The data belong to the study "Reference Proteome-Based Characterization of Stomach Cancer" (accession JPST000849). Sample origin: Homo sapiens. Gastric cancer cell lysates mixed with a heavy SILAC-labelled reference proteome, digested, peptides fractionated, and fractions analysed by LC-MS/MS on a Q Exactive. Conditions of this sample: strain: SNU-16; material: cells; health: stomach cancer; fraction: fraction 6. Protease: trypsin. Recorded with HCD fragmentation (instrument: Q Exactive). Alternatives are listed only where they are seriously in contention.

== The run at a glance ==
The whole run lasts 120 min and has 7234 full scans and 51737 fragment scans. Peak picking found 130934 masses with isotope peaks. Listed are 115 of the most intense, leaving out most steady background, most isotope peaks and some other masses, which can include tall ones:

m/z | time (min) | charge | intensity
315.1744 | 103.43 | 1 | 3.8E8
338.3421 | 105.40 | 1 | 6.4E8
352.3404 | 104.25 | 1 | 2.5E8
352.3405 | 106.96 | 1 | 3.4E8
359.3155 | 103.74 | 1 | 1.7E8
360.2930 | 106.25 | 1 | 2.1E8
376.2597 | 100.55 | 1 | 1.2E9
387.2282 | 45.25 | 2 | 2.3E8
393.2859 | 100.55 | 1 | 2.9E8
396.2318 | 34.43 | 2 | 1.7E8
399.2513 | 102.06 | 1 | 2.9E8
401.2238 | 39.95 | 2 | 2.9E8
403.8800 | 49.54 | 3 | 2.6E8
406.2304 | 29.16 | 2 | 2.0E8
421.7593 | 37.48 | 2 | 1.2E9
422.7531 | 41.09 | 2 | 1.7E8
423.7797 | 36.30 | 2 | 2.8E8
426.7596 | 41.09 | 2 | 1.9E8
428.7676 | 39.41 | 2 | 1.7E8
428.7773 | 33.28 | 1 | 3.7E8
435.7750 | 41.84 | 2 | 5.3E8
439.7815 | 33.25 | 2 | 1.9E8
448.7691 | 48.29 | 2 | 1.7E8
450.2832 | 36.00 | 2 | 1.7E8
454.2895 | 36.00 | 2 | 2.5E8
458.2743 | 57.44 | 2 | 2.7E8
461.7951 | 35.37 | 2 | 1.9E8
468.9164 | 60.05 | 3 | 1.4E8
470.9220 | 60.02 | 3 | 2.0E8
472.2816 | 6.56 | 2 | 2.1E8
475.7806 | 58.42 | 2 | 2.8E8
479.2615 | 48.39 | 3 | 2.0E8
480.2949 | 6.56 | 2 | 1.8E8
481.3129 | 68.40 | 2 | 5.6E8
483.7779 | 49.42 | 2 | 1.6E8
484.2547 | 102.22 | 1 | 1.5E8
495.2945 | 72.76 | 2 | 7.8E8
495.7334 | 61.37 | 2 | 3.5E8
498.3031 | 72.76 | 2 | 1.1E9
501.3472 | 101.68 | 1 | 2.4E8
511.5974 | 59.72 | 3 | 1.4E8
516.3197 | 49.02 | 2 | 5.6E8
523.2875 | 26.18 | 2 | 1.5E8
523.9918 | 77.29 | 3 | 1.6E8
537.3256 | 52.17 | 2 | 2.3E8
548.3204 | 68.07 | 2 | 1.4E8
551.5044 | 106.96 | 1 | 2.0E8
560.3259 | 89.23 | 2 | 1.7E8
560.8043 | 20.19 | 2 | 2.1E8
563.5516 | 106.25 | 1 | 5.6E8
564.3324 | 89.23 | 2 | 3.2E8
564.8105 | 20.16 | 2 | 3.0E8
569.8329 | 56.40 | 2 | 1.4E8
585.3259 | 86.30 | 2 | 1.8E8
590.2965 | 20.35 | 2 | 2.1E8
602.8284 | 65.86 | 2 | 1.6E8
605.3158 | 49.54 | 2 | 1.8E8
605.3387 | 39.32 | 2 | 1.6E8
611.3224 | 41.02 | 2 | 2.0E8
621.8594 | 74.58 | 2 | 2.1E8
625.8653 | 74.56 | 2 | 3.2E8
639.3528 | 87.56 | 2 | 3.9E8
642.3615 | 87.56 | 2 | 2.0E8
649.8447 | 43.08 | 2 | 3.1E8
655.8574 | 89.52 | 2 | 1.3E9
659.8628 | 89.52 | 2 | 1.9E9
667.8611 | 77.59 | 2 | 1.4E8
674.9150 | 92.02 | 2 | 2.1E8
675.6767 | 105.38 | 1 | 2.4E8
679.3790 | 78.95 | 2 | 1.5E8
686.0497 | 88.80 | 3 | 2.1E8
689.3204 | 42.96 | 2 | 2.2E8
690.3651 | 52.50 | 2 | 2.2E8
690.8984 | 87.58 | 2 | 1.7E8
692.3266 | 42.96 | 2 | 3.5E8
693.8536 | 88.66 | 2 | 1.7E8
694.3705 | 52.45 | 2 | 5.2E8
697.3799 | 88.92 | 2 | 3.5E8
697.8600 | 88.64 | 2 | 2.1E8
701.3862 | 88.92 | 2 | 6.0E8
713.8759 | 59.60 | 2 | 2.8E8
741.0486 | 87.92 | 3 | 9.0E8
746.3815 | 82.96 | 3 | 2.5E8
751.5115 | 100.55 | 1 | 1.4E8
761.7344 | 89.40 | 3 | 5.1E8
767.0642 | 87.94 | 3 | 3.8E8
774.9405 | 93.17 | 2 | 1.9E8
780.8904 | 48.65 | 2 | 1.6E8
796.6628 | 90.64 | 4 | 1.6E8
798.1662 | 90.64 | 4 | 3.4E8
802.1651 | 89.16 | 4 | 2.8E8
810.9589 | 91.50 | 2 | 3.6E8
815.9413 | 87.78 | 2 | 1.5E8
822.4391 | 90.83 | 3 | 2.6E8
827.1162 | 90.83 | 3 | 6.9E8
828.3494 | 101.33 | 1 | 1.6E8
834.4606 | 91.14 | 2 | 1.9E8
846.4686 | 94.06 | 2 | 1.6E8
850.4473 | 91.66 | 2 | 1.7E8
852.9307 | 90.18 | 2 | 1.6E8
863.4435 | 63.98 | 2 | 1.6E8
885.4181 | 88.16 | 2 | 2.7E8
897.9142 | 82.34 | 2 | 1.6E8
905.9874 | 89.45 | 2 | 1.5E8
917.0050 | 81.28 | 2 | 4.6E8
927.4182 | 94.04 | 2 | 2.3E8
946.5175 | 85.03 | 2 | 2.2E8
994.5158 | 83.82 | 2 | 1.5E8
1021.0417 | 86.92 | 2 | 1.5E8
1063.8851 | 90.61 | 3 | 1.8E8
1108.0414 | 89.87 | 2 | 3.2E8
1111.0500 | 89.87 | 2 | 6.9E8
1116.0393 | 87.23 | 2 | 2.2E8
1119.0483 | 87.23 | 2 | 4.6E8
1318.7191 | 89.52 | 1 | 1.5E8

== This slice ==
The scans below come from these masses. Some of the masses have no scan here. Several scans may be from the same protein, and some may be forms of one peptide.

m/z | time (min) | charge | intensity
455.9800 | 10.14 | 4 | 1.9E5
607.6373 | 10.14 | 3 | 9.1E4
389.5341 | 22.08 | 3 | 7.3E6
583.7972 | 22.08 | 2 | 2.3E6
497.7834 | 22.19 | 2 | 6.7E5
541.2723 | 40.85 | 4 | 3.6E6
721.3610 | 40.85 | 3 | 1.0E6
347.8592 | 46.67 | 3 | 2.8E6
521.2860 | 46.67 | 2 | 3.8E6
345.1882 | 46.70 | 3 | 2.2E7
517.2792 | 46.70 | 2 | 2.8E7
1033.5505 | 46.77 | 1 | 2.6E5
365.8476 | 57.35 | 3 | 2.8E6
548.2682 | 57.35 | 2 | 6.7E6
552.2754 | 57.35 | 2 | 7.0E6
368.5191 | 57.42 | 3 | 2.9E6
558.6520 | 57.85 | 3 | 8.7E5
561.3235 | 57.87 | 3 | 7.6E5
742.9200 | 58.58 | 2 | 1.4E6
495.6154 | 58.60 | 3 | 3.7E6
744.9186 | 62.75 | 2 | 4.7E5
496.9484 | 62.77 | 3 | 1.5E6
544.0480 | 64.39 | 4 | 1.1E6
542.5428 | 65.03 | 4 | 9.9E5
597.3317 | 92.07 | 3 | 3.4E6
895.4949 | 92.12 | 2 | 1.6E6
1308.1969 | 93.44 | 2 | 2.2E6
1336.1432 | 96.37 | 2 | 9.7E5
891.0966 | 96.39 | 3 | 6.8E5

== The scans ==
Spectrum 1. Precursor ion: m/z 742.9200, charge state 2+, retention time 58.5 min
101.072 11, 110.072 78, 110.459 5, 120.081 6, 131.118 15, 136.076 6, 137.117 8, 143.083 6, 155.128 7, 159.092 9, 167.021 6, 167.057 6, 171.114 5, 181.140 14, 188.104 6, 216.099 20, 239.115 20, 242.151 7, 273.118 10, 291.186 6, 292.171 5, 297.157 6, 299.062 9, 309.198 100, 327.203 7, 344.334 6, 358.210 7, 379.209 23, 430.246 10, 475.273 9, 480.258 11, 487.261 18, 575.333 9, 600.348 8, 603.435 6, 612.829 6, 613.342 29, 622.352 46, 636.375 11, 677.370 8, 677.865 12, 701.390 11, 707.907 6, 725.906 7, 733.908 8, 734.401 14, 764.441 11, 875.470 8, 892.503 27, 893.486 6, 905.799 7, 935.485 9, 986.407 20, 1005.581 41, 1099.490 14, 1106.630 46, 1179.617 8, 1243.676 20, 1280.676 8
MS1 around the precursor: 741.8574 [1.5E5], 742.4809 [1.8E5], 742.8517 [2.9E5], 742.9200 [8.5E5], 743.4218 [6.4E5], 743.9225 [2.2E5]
Peak assignments:
y2: 309.198
immonium H: 110.072
y10++: 622.352
y9: 1106.630
y8: 1005.581
y10-H2O++: 613.342
y7: 892.503
b3: 379.209
int HT: 239.115
y10: 1243.676
y1: 181.140
precursor-NH3++: 734.401
y11-NH3++: 677.865
y5: 636.375
y6: 764.441
b4: 480.258
immonium Q: 101.072
b5-H2O: 575.333
precursor-H2O++: 733.908
y7-NH3: 875.470
y11-H2O++: 677.370
b2: 242.151
y2-H2O: 291.186
y2-NH3: 292.171
Call: LQHTLQQVLDQR[Label:13C(6)] [0.99]

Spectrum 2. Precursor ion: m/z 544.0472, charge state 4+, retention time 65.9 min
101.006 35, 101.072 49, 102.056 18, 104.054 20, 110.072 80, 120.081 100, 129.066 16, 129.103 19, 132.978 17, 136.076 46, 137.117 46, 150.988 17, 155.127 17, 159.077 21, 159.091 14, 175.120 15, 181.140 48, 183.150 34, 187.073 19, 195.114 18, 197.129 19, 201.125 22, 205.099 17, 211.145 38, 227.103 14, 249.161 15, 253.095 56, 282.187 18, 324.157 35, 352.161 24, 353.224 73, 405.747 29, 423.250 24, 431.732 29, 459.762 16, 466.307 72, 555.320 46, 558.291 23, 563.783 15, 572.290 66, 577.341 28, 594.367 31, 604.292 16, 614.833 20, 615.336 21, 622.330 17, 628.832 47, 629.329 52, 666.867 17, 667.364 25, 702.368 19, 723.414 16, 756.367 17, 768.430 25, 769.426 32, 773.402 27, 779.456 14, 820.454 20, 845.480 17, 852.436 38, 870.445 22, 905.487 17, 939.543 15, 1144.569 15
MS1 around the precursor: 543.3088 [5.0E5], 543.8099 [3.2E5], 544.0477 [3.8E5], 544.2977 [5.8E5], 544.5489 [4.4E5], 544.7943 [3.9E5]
Peak assignments:
immonium H: 110.072
y3: 353.224
y4: 466.307
b9++: 572.290
b2: 253.095
b10++ iso1: 629.329
immonium Q: 101.072
y1: 181.140
b10++: 628.832
immonium Y: 136.076
b7-NH3: 852.436
int PPE: 324.157
y5: 594.367
y5-NH3: 577.341
b3: 352.161
y7: 820.454
immonium E: 102.056
y2: 282.187
b6: 756.367
y6: 723.414
b9-NH3++: 563.783
Call: DHVYLQLHHLPPEQLATR[Label:13C(6)] [0.99]

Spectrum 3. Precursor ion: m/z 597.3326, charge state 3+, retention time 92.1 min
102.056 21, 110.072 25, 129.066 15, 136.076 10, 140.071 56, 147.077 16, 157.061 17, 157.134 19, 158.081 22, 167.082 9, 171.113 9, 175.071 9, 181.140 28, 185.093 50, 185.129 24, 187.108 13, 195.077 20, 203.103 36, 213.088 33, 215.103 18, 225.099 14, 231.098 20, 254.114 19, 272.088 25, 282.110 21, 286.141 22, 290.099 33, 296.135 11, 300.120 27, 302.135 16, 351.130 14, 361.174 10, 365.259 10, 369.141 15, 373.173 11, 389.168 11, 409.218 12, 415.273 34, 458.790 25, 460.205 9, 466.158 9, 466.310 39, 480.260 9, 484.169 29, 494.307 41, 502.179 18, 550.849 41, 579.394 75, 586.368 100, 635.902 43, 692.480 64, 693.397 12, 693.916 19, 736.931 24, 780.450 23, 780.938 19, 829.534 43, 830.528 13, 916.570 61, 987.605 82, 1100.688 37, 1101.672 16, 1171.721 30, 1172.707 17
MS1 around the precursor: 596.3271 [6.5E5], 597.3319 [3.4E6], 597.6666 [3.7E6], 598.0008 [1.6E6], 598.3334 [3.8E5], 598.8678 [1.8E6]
Peak assignments:
y11++: 586.368
y9: 987.605
y5: 579.394
y6: 692.480
y8: 916.570
y12++: 635.902
y7: 829.534
y10++: 550.849
y9++: 494.307
y4: 466.310
y10: 1100.688
a2: 203.103
y7++: 415.273
b2-H2O: 213.088
int SSD: 290.099
y11: 1171.721
y1: 181.140
b3-H2O: 300.120
y8++: 458.790
int SSD-H2O: 272.088
immonium H: 110.072
y14++: 736.931
int AL: 185.129
y15++: 780.450
int DVA: 286.141
a1: 102.056
b2: 231.098
int AL-CO: 157.134
int DV: 215.103
b5-H2O: 502.179
int SS-H2O: 157.061
int SDV: 302.135
int SS-CO: 147.077
int SH: 225.099
int DV-CO: 187.108
int LASH: 409.218
int SSDV: 389.168
int ASH: 296.135
int SDVA: 373.173
y3: 365.259
int SS: 175.071
int VA: 171.113
Call: ETSSDVALASHILTALR[Label:13C(6)] [0.99]

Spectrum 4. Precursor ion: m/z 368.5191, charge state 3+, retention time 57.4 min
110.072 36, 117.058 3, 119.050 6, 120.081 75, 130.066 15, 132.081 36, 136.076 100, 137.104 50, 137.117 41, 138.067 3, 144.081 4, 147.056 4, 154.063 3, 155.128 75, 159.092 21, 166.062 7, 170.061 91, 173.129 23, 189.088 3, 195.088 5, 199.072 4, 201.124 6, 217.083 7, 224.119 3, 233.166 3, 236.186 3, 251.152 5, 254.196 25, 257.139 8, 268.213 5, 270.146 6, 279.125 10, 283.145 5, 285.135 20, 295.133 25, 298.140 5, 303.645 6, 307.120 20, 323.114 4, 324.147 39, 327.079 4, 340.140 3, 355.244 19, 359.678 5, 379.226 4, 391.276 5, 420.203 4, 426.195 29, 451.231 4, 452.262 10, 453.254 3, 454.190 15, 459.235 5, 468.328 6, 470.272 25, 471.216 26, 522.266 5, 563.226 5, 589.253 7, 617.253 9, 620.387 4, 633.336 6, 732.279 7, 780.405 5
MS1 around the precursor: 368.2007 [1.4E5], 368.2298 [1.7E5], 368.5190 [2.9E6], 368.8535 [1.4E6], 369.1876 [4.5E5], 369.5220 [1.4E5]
Peak assignments:
immonium Y: 136.076
y1: 155.128
immonium F: 120.081
y1-H2O: 137.117
b2: 324.147
immonium H: 110.072
b3: 471.216
y4: 470.272
y2: 254.196
int TV-CO: 173.129
immonium W: 159.092
int HF: 285.135
y3: 355.244
y4-H2O: 452.262
int HF-CO: 257.139
int DT: 217.083
y5: 633.336
int TV: 201.124
int HFYD: 563.226
y7++: 459.235
y6: 780.405
int DT-H2O: 199.072
int DT-CO: 189.088
y2-H2O: 236.186
Call: WHFYDTVK[Label:13C(6)15N(2)] [0.99]

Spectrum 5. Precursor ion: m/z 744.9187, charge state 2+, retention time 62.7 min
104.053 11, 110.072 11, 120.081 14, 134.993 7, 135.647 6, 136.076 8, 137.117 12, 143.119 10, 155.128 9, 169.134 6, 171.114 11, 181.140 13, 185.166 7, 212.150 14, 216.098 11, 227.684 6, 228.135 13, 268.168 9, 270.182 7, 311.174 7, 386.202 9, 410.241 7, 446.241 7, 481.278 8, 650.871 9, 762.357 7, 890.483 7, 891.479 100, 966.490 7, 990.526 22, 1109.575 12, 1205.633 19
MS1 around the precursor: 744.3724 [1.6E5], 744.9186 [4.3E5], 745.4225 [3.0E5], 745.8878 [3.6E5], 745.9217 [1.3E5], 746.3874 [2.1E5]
Peak assignments:
y7: 891.479
y8: 990.526
y10: 1205.633
y1: 181.140
int IN: 228.135
immonium H: 110.072
int NT: 216.098
b2: 171.114
a2: 143.119
y11-H2O++: 650.871
b5-H2O: 481.278
immonium Y: 136.076
y7++: 446.241
Call: AVINTVPYDVVHR[Label:13C(6)] [0.75]

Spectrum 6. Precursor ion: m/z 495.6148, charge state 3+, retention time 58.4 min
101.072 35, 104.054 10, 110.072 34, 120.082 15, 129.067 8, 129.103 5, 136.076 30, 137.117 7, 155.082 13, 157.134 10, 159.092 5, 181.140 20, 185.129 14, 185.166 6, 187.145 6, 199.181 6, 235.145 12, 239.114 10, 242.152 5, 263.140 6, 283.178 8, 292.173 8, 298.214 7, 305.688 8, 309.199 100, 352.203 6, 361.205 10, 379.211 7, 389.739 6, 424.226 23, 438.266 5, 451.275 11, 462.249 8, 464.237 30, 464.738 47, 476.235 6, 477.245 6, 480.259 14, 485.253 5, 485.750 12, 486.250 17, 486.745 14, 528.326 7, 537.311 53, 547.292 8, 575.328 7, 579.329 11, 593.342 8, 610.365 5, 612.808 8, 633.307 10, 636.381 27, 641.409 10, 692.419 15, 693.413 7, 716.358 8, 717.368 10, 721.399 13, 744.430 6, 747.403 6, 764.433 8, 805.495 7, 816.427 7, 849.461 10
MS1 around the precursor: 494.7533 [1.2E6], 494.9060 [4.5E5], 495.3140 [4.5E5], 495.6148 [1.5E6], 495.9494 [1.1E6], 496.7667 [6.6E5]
Same neutral mass as scan 1, in a different charge state and at about the same time. Shared peaks include scan 1's b2, b3, b4, y1, y2, y5 and y6.
Peak assignments:
y2: 309.199
y4: 537.311
immonium Q: 101.072
immonium H: 110.072
y5: 636.381
y3: 424.226
y1: 181.140
b4: 480.259
b6: 721.399
b7: 849.461
b6++: 361.205
int HT: 239.114
y6: 764.433
b4-H2O: 462.249
b5: 593.342
y2-NH3: 292.173
b5-H2O: 575.328
b3: 379.211
b6-H2O++: 352.203
b2: 242.152
Call: LQHTLQQVLDQR[Label:13C(6)] [0.99]

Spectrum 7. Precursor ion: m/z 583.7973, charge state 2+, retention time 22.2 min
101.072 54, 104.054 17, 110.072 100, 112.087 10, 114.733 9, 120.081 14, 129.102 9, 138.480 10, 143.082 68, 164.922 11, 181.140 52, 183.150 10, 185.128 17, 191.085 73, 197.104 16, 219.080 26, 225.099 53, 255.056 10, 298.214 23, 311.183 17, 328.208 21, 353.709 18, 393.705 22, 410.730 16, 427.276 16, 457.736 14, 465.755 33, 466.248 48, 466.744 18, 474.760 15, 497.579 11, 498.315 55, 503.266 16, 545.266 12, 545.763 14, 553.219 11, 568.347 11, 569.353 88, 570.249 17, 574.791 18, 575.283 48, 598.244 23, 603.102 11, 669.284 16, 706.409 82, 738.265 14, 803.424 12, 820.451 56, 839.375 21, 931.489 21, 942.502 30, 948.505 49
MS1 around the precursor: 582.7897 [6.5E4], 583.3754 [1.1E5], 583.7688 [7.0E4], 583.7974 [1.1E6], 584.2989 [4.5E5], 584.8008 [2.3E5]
Peak assignments:
immonium H: 110.072
y5: 569.353
y6: 706.409
a2: 191.085
int AA: 143.082
y7: 820.451
y4: 498.315
immonium Q: 101.072
y1: 181.140
y8: 948.505
y8-NH3++: 466.248
precursor-NH3++: 575.283
b2: 219.080
b5: 598.244
b8: 839.375
y2: 328.208
y8-NH3: 931.489
y6++: 353.709
precursor-H2O++: 574.791
immonium M: 104.054
a5: 570.249
y2-NH3: 311.183
y7++: 410.730
y3: 427.276
b6: 669.284
y8++: 474.760
immonium F: 120.081
y7-NH3: 803.424
Call: SMQNHAAVFR[Label:13C(6)] [0.99]

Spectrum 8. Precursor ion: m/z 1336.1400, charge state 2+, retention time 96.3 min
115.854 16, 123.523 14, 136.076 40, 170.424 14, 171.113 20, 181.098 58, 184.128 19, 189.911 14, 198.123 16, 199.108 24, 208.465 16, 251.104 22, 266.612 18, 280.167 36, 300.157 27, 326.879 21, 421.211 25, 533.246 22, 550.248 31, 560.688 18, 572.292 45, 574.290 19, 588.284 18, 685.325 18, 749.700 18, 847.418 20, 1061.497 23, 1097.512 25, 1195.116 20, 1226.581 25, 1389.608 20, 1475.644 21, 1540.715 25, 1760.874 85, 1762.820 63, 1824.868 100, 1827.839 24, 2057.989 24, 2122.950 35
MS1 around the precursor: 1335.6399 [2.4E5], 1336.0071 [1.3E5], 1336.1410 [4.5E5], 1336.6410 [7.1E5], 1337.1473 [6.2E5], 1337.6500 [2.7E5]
Peak assignments:
y15: 1824.868
y4: 572.292
immonium Y: 136.076
b5: 550.248
int IGE: 300.157
y9: 1226.581
y8: 1097.512
b4: 421.211
y18++: 1061.497
b2: 251.104
b8: 847.418
Call: YSIGEPTVPSTLAEEFTYNPFM[Oxidation]R[Label:13C(6)] [0.90]

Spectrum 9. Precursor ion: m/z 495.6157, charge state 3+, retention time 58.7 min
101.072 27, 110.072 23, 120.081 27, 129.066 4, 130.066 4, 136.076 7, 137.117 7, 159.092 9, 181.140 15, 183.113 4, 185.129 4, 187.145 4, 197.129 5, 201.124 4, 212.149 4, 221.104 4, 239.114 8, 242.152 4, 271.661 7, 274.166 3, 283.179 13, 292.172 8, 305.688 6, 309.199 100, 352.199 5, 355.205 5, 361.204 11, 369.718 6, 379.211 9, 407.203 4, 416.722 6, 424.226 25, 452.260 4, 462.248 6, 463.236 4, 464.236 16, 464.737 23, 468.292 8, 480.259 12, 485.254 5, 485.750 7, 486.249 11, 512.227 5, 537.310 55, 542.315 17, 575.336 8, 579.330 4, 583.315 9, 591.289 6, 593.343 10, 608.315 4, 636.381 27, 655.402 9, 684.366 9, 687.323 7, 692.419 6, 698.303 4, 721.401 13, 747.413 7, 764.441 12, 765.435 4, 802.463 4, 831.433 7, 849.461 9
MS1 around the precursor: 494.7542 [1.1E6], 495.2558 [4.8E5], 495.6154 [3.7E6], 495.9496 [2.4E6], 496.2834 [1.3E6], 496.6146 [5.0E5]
Same neutral mass as scan 1, at another charge and at about the same time. The peaks in common include that scan's b2, b3, b4, y1, y2, y5 and y6.
Peak assignments:
y2: 309.199
y4: 537.310
immonium Q: 101.072
y5: 636.381
y3: 424.226
immonium H: 110.072
y1: 181.140
b6: 721.401
b4: 480.259
y6: 764.441
b6++: 361.204
b5: 593.343
b3: 379.211
b7: 849.461
y2-NH3: 292.172
int HT: 239.114
b5-H2O: 575.336
y6-NH3: 747.413
b4-H2O: 462.248
b7-NH3++: 416.722
b6-H2O++: 352.199
int HT-H2O: 221.104
b2: 242.152
a4: 452.260
y3-NH3: 407.203
b4-NH3: 463.236
Call: LQHTLQQVLDQR[Label:13C(6)] [0.99]

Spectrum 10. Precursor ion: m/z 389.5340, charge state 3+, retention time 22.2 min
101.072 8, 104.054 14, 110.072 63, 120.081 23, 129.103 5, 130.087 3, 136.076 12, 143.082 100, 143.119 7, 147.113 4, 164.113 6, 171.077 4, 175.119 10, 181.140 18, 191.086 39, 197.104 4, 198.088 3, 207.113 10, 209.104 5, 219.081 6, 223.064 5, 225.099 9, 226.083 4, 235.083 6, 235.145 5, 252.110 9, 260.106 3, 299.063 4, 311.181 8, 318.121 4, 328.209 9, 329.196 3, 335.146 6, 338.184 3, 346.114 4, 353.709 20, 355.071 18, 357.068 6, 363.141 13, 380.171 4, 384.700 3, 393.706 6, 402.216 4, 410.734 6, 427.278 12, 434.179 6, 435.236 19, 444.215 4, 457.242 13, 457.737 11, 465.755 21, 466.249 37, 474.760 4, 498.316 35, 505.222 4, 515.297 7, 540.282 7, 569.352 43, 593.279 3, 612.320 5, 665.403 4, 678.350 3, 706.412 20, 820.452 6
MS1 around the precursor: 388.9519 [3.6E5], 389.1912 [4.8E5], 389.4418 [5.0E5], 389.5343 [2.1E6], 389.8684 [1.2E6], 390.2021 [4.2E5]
The same neutral mass as scan 7, in a different charge state and at about the same time. Recurring here: scan 7's y3, y4, y5, y6, y6++, y7, y7++ and y8++.
Peak assignments:
int AA: 143.082
immonium H: 110.072
y5: 569.352
a2: 191.086
y8-NH3++: 466.249
y4: 498.316
immonium F: 120.081
y6: 706.412
y6++: 353.709
y1: 181.140
immonium M: 104.054
y3: 427.278
y2: 328.209
int NH: 252.110
immonium Q: 101.072
y2-NH3: 311.181
y9++: 540.282
y7++: 410.734
b6++: 335.146
y7: 820.452
b2: 219.081
y1-NH3: 164.113
int HA: 209.104
y8++: 474.760
int QNH: 380.171
y7-NH3++: 402.216
int MQ: 260.106
Call: SMQNHAAVFR[Label:13C(6)] [0.99]

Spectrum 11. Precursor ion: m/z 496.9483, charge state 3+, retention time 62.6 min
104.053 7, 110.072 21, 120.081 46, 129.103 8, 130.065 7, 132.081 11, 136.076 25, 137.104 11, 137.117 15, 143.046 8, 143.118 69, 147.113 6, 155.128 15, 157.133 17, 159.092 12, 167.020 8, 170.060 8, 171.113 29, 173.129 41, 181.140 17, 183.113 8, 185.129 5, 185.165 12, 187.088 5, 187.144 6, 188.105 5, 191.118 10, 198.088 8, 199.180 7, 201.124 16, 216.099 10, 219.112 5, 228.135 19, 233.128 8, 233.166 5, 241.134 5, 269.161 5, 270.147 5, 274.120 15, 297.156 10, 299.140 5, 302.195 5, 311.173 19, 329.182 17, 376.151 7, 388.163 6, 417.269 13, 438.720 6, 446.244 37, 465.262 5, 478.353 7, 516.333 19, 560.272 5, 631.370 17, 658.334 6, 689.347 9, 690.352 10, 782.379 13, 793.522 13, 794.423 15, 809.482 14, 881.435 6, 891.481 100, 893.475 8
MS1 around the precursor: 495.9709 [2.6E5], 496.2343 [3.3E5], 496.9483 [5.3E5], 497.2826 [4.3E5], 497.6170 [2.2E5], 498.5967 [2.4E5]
Peak assignments:
y7: 891.481
a2: 143.118
y7++: 446.244
b2: 171.113
immonium Y: 136.076
immonium H: 110.072
y4: 516.333
int INT-H2O: 311.173
int INT: 329.182
y5: 631.370
y1: 181.140
y6: 794.423
y3: 417.269
int PYD: 376.151
Call: AVINTVPYDVVHR[Label:13C(6)] [0.99]

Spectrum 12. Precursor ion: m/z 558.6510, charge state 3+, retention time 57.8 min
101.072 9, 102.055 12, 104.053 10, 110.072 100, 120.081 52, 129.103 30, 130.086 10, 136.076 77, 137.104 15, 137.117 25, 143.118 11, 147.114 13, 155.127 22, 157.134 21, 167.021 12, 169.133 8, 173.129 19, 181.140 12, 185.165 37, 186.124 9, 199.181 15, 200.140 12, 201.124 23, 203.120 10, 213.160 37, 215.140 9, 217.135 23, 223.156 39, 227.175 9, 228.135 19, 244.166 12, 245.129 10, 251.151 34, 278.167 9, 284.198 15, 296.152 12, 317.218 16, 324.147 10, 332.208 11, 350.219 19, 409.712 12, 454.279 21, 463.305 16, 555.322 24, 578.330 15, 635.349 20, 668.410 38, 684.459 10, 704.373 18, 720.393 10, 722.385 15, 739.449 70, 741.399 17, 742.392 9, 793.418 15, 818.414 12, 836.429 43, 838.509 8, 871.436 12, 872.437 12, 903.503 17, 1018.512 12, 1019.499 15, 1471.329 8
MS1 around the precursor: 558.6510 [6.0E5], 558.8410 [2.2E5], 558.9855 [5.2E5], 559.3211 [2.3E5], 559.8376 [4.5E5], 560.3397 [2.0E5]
Peak assignments:
immonium H: 110.072
y7: 739.449
b8: 836.429
a2: 223.156
y6: 668.410
int IV-CO: 185.165
int IV: 213.160
b2: 251.151
y1-H2O: 129.103
y5: 555.322
y4: 454.279
b6: 635.349
b3: 350.219
b7-H2O: 704.373
b4: 463.305
y3: 317.218
b5: 578.330
b7: 722.385
int VAI: 284.198
y1: 147.114
b8-H2O++: 409.712
b8-H2O: 818.414
b3-H2O: 332.208
y1-NH3: 130.086
int IT: 215.140
y5++: 278.167
y8: 838.509
Call: HIVIDGSNVAITHGLK [0.99]

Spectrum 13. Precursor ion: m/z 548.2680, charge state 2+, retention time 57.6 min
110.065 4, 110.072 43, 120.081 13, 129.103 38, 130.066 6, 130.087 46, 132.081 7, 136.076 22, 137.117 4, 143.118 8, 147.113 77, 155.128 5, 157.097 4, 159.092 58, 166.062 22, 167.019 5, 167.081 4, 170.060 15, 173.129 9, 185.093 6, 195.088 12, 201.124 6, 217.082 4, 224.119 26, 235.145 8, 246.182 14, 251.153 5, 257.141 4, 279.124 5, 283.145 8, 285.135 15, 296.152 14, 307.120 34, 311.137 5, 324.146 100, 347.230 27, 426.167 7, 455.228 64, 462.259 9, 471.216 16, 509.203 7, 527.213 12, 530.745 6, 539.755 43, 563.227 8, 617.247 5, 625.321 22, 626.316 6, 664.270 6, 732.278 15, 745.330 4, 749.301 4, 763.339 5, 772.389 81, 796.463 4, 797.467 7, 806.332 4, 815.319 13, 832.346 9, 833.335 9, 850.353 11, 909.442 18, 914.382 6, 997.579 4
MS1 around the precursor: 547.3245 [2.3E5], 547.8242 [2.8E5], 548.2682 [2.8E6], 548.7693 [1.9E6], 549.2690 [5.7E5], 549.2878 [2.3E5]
Compared with scan 4, this peptide measures about 8.01 Da lighter. The peaks in common include scan 4's b2 and b3. Shifted by that mass: scan 4's y1 to 147.113, y2 to 246.182, y3 to 347.230, y4 to 462.259, y5 to 625.321.
Peak assignments:
b2: 324.146
y6: 772.389
y1: 147.113
y7++: 455.228
immonium W: 159.092
y1-NH3: 130.087
precursor-NH3++: 539.755
immonium H: 110.072
y1-H2O: 129.103
y3: 347.230
y5: 625.321
immonium Y: 136.076
y7: 909.442
b3: 471.216
int HF: 285.135
y2: 246.182
a2: 296.152
immonium F: 120.081
int FYDT: 527.213
b6: 850.353
y4: 462.259
int TV-CO: 173.129
b6-H2O: 832.346
int HFYD: 563.227
int FY-CO: 283.145
int FYD: 426.167
int TV: 201.124
int FY: 311.137
int HF-CO: 257.141
b5: 749.301
int DT: 217.082
Call: WHFYDTVK [0.99]

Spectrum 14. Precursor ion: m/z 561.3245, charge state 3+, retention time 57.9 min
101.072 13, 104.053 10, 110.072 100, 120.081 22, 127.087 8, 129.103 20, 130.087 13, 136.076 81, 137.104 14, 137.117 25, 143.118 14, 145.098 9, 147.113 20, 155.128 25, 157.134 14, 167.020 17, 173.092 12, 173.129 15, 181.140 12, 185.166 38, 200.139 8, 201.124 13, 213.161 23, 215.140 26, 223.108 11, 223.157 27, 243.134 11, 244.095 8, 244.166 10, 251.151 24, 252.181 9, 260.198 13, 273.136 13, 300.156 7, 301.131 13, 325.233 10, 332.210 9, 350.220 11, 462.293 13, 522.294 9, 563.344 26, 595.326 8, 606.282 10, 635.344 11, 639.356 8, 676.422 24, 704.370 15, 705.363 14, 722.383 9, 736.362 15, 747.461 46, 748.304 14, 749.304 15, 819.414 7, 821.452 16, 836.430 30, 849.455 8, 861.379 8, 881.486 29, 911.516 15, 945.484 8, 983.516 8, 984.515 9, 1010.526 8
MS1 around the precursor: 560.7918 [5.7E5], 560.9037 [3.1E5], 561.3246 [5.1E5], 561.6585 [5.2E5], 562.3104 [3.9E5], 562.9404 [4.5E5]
Relative to scan 12, this peptide measures about 8.02 Da heavier. Recurring here: that scan's b2, b3, b6, b7 and b8. Moved by the same mass: that scan's y1 to 155.128, y3 to 325.233, y4 to 462.293, y5 to 563.344, y6 to 676.422.
Peak assignments:
immonium H: 110.072
y7: 747.461
b8: 836.430
a2: 223.157
y5: 563.344
y1-H2O: 137.117
y1: 155.128
b2: 251.151
y6: 676.422
b7-H2O: 704.370
y4: 462.293
b6: 635.344
b3: 350.220
y3: 325.233
b7: 722.383
b3-H2O: 332.210
b8-NH3: 819.414
Call: HIVIDGSNVAITHGLK[Label:13C(6)15N(2)] [0.99]

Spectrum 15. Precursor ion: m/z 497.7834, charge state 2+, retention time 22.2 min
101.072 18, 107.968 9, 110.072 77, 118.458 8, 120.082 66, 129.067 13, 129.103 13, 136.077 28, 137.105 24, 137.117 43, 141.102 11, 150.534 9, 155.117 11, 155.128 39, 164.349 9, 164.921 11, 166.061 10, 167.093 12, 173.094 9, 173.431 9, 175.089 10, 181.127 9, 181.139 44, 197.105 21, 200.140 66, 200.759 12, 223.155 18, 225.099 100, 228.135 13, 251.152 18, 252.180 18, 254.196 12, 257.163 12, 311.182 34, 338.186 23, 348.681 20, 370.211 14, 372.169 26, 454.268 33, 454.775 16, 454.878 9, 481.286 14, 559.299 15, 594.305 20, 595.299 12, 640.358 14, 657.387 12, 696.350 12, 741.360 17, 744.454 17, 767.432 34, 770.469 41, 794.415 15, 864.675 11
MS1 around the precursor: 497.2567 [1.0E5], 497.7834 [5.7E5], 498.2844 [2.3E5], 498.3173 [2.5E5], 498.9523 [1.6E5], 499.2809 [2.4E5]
Peak assignments:
b2: 225.099
immonium H: 110.072
immonium F: 120.082
y1-H2O: 137.117
y6: 770.469
y1: 155.128
y7++: 454.268
b3: 338.186
a2: 197.105
b5: 594.305
immonium Q: 101.072
b6: 741.360
int IQQ: 370.211
y5-NH3: 640.358
y2: 254.196
y5: 657.387
Call: SHIQQFVK[Label:13C(6)15N(2)] [0.99]

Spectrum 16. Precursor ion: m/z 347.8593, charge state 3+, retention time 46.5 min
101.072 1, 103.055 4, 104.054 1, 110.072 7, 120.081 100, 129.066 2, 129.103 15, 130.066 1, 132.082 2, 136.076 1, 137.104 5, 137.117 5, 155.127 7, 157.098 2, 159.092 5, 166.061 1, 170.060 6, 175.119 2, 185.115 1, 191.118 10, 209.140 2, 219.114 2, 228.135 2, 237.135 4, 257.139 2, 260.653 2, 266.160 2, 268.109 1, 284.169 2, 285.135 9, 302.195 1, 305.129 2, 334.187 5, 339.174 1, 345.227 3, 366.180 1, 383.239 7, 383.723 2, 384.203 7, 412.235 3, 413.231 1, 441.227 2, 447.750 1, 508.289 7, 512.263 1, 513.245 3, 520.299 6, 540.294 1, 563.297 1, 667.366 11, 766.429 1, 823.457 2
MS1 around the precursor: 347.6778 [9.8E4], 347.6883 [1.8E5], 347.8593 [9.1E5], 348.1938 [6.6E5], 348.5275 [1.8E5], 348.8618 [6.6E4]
Peak assignments:
immonium F: 120.081
int GV-CO: 129.103
y5: 667.366
a2: 191.118
int FH: 285.135
int VFH: 384.203
immonium H: 110.072
y1: 155.127
y3: 383.239
y4: 520.299
y1-H2O: 137.117
y5++: 334.187
int HV: 237.135
y7++: 412.235
int FHVE: 513.245
int HV-CO: 209.140
y2: 284.169
y7: 823.457
y2-H2O: 266.160
int GV: 157.098
y4++: 260.653
b2: 219.114
y6++: 383.723
int AGV: 228.135
int GVFH: 441.227
int AG: 129.066
int FH-CO: 257.139
y8++: 447.750
int HVE: 366.180
y6: 766.429
int AG-CO: 101.072
Call: FAGVFHVEK[Label:13C(6)15N(2)] [0.99]

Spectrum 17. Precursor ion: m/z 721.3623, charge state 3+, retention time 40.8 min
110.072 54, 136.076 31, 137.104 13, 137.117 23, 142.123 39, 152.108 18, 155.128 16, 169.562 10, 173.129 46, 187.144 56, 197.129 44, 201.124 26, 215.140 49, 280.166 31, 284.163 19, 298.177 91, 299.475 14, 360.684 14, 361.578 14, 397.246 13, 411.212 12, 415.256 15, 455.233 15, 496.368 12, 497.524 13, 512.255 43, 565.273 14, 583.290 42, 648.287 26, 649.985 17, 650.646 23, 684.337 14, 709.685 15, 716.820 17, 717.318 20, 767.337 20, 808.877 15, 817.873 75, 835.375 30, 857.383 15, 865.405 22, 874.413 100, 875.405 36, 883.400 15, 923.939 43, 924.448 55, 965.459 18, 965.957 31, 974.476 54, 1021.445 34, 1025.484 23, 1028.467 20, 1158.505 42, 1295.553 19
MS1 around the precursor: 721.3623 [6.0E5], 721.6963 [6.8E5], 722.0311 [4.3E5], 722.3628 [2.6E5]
Peak assignments:
y15++: 874.413
b3-H2O: 298.177
y14++: 817.873
a2: 187.144
y16++ iso1: 924.448
immonium H: 110.072
y17++: 974.476
b2: 215.140
int TV-CO: 173.129
b2-H2O: 197.129
y16++: 923.939
y5: 512.255
y6: 583.290
y10: 1158.505
y9: 1021.445
y17-NH3++: 965.957
y8: 835.375
int TV: 201.124
y11++: 648.287
y1-H2O: 137.117
y15-H2O++: 865.405
y13++: 767.337
y12++ iso1: 717.318
y11: 1295.553
y17-H2O++: 965.459
y12++: 716.820
y1: 155.128
y4: 455.233
b4: 415.256
y14-H2O++: 808.877
y7++: 360.684
y6-H2O: 565.273
b4-H2O: 397.246
Call: LTTVLTTHHHWDHAGGNEK[Label:13C(6)15N(2)] [0.99]

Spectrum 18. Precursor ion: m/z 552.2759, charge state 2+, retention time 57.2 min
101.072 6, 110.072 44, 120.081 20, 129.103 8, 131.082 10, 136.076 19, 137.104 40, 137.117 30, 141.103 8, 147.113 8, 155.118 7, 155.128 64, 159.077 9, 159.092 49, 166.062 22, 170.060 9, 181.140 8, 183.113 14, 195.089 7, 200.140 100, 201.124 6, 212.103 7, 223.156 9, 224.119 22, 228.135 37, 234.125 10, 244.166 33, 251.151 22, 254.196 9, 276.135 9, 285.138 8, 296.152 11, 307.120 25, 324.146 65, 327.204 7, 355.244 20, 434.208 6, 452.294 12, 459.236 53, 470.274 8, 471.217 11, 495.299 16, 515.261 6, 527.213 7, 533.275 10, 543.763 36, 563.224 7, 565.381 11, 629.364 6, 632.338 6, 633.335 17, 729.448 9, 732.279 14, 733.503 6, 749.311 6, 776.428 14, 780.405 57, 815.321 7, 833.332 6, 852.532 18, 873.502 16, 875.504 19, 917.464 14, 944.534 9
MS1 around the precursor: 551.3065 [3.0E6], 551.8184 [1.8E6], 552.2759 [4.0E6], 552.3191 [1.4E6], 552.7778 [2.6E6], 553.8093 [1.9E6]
Same neutral mass as scan 4, at another charge and at about the same time. Recurring here: scan 4's b3, y1, y2, y3, y4, y5, y6 and y7++.
Peak assignments:
b2: 324.146
y1: 155.128
y6: 780.405
y7++: 459.236
immonium W: 159.092
immonium H: 110.072
precursor-NH3++: 543.763
y1-H2O: 137.117
immonium F: 120.081
y3: 355.244
immonium Y: 136.076
y5: 633.335
int TV-H2O: 183.113
y7: 917.464
b3: 471.217
a2: 296.152
y2: 254.196
y4: 470.274
int HF: 285.138
int FYDT: 527.213
int HFYD: 563.224
b5: 749.311
int TV: 201.124
Call: WHFYDTVK[Label:13C(6)15N(2)] [0.99]

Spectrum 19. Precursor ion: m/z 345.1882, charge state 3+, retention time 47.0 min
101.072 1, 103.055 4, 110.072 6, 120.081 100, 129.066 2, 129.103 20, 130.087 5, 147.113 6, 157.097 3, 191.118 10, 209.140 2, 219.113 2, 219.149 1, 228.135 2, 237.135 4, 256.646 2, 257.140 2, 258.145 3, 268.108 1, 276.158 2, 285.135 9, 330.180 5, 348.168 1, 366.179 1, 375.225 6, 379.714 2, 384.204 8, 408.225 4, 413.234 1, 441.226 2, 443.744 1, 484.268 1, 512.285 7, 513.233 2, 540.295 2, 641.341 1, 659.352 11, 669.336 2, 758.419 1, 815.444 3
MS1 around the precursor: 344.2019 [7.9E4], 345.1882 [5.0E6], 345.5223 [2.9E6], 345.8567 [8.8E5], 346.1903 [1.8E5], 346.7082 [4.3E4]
Against scan 16, this peptide measures about 8.01 Da lighter. The peaks in common include scan 16's b2. Moved by the same mass, divided by the ion's charge: that scan's y1 to 147.113, y2 to 276.158, y3 to 375.225, y4 to 512.285, y4++ to 256.646.
Peak assignments:
immonium F: 120.081
y1-H2O: 129.103
y5: 659.352
a2: 191.118
int FH: 285.135
int VFH: 384.204
y4: 512.285
immonium H: 110.072
y1: 147.113
y3: 375.225
y5++: 330.180
y1-NH3: 130.087
y7++: 408.225
int HV: 237.135
y7: 815.444
int GV: 157.097
y2-H2O: 258.145
int HV-CO: 209.140
b2: 219.113
int GVFH: 441.226
y2: 276.158
y4++: 256.646
int AG: 129.066
int AGV: 228.135
y6++: 379.714
int FH-CO: 257.140
int HVE-H2O: 348.168
y8++: 443.744
int HVE: 366.179
int AG-CO: 101.072
y5-H2O: 641.341
y6: 758.419
Call: FAGVFHVEK [0.99]

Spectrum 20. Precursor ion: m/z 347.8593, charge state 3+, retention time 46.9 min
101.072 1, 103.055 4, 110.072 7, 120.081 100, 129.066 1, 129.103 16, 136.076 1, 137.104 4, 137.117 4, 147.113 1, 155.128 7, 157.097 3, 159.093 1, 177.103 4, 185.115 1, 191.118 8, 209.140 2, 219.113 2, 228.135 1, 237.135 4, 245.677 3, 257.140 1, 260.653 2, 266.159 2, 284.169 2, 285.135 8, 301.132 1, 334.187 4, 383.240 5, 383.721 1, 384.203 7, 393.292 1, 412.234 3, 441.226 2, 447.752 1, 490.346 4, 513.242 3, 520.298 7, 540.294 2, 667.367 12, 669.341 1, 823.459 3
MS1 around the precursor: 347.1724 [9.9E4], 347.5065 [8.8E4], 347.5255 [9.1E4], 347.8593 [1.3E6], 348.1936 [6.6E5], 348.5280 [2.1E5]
The same precursor as scan 16 and at about the same time. The peaks in common include scan 16's y4, y4++, y5, y5++, y6++, y7, y7++ and y8++.
Peak assignments:
immonium F: 120.081
int GV-CO: 129.103
y5: 667.367
int FH: 285.135
a2: 191.118
immonium H: 110.072
y4: 520.298
int VFH: 384.203
y1: 155.128
y3: 383.240
y1-H2O: 137.117
y5++: 334.187
int HV: 237.135
int GV: 157.097
y7++: 412.234
y7: 823.459
int HV-CO: 209.140
b2: 219.113
y2-H2O: 266.159
y2: 284.169
int GVFH: 441.226
y4++: 260.653
int AGV: 228.135
int FH-CO: 257.140
int AG: 129.066
y6++: 383.721
int AG-CO: 101.072
y8++: 447.752
Call: FAGVFHVEK[Label:13C(6)15N(2)] [0.99]

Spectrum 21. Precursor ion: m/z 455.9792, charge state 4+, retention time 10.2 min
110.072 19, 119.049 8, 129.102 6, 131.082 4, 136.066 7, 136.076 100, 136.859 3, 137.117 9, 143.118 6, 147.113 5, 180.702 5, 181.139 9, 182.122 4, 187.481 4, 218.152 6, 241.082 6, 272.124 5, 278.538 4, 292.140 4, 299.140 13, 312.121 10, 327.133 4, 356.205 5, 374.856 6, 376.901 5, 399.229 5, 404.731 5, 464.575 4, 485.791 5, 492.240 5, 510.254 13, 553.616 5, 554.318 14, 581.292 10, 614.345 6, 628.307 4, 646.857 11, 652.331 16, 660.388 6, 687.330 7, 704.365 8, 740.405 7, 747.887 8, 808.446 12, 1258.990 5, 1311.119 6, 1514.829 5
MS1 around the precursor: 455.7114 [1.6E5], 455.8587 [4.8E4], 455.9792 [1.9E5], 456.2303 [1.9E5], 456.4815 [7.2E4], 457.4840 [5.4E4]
Peak assignments:
immonium Y: 136.076
immonium H: 110.072
y9++: 554.318
a2: 299.140
y7: 808.446
y11++: 646.857
y1: 181.139
y13++: 747.887
y12++: 704.365
y5: 614.345
y8++: 485.791
y7++: 404.731
y6++: 356.205
b2: 327.133
Call: YYSDGQHR[Label:13C(6)]PPPAQHR[Label:13C(6)] [0.99]

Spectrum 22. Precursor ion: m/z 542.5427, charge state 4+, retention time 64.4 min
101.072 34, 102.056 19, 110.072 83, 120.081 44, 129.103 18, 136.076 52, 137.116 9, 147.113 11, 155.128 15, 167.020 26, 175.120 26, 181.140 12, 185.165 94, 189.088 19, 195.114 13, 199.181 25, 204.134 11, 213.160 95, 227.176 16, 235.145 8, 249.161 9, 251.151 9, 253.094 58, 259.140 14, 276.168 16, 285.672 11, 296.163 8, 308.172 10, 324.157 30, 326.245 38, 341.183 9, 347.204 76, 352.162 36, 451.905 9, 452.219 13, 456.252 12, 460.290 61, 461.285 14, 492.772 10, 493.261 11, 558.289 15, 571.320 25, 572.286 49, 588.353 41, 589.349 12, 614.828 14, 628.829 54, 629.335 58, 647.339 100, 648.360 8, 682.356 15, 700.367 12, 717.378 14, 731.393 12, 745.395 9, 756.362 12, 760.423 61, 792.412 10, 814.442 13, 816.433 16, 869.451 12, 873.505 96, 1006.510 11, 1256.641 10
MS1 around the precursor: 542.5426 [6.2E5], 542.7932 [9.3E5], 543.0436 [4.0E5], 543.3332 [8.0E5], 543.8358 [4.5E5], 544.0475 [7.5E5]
Against scan 2, the neutral mass is about 6.02 Da lighter. Shared peaks include that scan's b2, b3, b6, b9++ and b10++. Shifted by that mass: scan 2's y1 to 175.120, y2 to 276.168, y3 to 347.204, y4 to 460.290, y5 to 588.353.
Peak assignments:
immonium H: 110.072
y3: 347.204
y4: 460.290
b2: 253.094
b10++ iso1: 629.335
b10++: 628.829
immonium Y: 136.076
b9++: 572.286
y5: 588.353
b3: 352.162
immonium Q: 101.072
int PPE: 324.157
y1: 175.120
y5-NH3: 571.320
immonium E: 102.056
y2: 276.168
y2-NH3: 259.140
y6: 717.378
y7: 814.442
int PP: 195.114
y8++: 456.252
b7: 869.451
y6-NH3: 700.367
b6: 756.362
y5-H2O++: 285.672
b8: 1006.510
b10: 1256.641
b11+++: 451.905
int LH: 251.151
Call: DHVYLQLHHLPPEQLATR [0.99]
Likely interfering peptide: LVLLGESAVGK, 2+, precursor 543.33. Ions: y1 147.113, y2 204.134, b2 213.160, b3 326.245, y7 647.339, y8 760.423, y9 873.505

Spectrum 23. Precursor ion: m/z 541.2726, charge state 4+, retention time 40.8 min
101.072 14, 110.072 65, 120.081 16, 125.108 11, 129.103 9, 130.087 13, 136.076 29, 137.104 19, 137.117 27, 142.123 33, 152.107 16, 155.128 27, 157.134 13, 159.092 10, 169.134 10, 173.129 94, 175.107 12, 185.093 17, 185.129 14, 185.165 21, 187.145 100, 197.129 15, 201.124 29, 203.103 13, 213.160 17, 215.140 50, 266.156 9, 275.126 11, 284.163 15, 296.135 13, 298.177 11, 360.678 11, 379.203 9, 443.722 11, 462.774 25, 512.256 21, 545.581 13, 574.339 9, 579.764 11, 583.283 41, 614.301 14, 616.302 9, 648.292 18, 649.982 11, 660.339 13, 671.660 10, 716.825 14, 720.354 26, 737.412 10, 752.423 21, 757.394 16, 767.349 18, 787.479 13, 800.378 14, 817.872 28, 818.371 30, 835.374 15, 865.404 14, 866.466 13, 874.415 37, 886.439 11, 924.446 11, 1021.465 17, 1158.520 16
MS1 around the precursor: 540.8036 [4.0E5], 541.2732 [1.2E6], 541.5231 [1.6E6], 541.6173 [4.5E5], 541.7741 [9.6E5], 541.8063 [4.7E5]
The same neutral mass as scan 17, in a different charge state and at about the same time. The peaks in common include scan 17's y8, y9, y10, y11++, y12++, y13++, y14++ and y15++.
Peak assignments:
a2: 187.145
int TV-CO: 173.129
immonium H: 110.072
b2: 215.140
y15++: 874.415
y14++ iso1: 818.371
int TV: 201.124
y14++: 817.872
y1-H2O: 137.117
y1: 155.128
y7: 720.354
y5: 512.256
int VL-CO: 185.165
y13++: 767.349
y11++: 648.292
int VL: 213.160
int TT-H2O: 185.093
y9: 1021.465
y10: 1158.520
y8: 835.374
b2-H2O: 197.129
y15-H2O++: 865.404
y12++: 716.825
y14+++: 545.581
int TT: 203.103
int TT-CO: 175.107
int HH: 275.126
y10++: 579.764
y17+++: 649.982
b3-H2O: 298.177
y7++: 360.678
immonium W: 159.092
y16+++: 616.302
y2-H2O: 266.156
Call: LTTVLTTHHHWDHAGGNEK[Label:13C(6)15N(2)] [0.99]

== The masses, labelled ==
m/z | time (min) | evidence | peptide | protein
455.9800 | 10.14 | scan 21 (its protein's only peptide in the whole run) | YYSDGQHR[Label:13C(6)]PPPAQHR[Label:13C(6)] | CLDN23 (rests on one peptide)
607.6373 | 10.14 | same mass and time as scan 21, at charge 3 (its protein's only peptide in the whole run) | YYSDGQHR[Label:13C(6)]PPPAQHR[Label:13C(6)] | CLDN23 (rests on one peptide)
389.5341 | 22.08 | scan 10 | SMQNHAAVFR[Label:13C(6)] | SDHA
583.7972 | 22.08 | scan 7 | SMQNHAAVFR[Label:13C(6)] | SDHA
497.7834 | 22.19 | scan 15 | SHIQQFVK[Label:13C(6)15N(2)] | N4BP1
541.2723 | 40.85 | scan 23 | LTTVLTTHHHWDHAGGNEK[Label:13C(6)15N(2)] | HAGH
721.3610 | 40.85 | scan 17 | LTTVLTTHHHWDHAGGNEK[Label:13C(6)15N(2)] | HAGH
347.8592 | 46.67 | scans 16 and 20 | FAGVFHVEK[Label:13C(6)15N(2)] | CD44
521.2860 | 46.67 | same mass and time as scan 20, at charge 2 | FAGVFHVEK[Label:13C(6)15N(2)] | CD44
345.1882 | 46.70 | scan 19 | FAGVFHVEK | CD44
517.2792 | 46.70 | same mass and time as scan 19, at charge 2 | FAGVFHVEK | CD44
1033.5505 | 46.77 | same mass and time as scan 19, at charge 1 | FAGVFHVEK | CD44
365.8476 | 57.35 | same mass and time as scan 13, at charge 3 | WHFYDTVK | SDHA
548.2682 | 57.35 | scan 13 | WHFYDTVK | SDHA
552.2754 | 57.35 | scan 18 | WHFYDTVK[Label:13C(6)15N(2)] | SDHA
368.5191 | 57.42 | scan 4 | WHFYDTVK[Label:13C(6)15N(2)] | SDHA
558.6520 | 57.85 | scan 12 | HIVIDGSNVAITHGLK | N4BP1
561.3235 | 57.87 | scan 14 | HIVIDGSNVAITHGLK[Label:13C(6)15N(2)] | N4BP1
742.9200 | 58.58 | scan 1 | LQHTLQQVLDQR[Label:13C(6)] | DFFA
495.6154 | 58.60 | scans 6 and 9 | LQHTLQQVLDQR[Label:13C(6)] | DFFA
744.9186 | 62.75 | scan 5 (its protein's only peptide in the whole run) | AVINTVPYDVVHR[Label:13C(6)] (uncertain) | TMLHE (or a close relative), if the peptide is right (rests on one peptide)
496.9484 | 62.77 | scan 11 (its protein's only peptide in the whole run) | AVINTVPYDVVHR[Label:13C(6)] | TMLHE (or a close relative) (rests on one peptide)
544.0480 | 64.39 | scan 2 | DHVYLQLHHLPPEQLATR[Label:13C(6)] | SDHA
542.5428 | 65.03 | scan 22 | DHVYLQLHHLPPEQLATR | SDHA
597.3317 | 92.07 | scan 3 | ETSSDVALASHILTALR[Label:13C(6)] | DFFA
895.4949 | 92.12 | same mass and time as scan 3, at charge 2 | ETSSDVALASHILTALR[Label:13C(6)] | DFFA
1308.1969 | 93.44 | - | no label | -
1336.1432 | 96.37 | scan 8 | YSIGEPTVPSTLAEEFTYNPFM[Oxidation]R[Label:13C(6)] | HAGH
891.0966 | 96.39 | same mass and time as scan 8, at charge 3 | YSIGEPTVPSTLAEEFTYNPFM[Oxidation]R[Label:13C(6)] | HAGH

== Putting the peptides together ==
- Scans 1, 3, 6 and 9: 2 peptides of DNA fragmentation factor subunit alpha (DFFA, O00273). These scans cover residues 171-182 and 230-246 of its 331 residues.
- Scans 2, 4, 7, 10, 13, 18 and 22: 3 peptides of Succinate dehydrogenase [ubiquinone] flavoprotein subunit, mitochondrial (SDHA, P31040). These scans cover residues 121-128, 362-379 and 518-527 of its 664 residues.
- Scans 8, 17 and 23: 2 peptides of Hydroxyacylglutathione hydrolase, mitochondrial (HAGH, Q16775). These scans cover residues 95-113 and 252-274 of its 308 residues.
- Scans 12, 14 and 15: 2 peptides of NEDD4-binding protein 1 (N4BP1, O75113). These scans cover residues 132-139 and 619-634 of its 896 residues.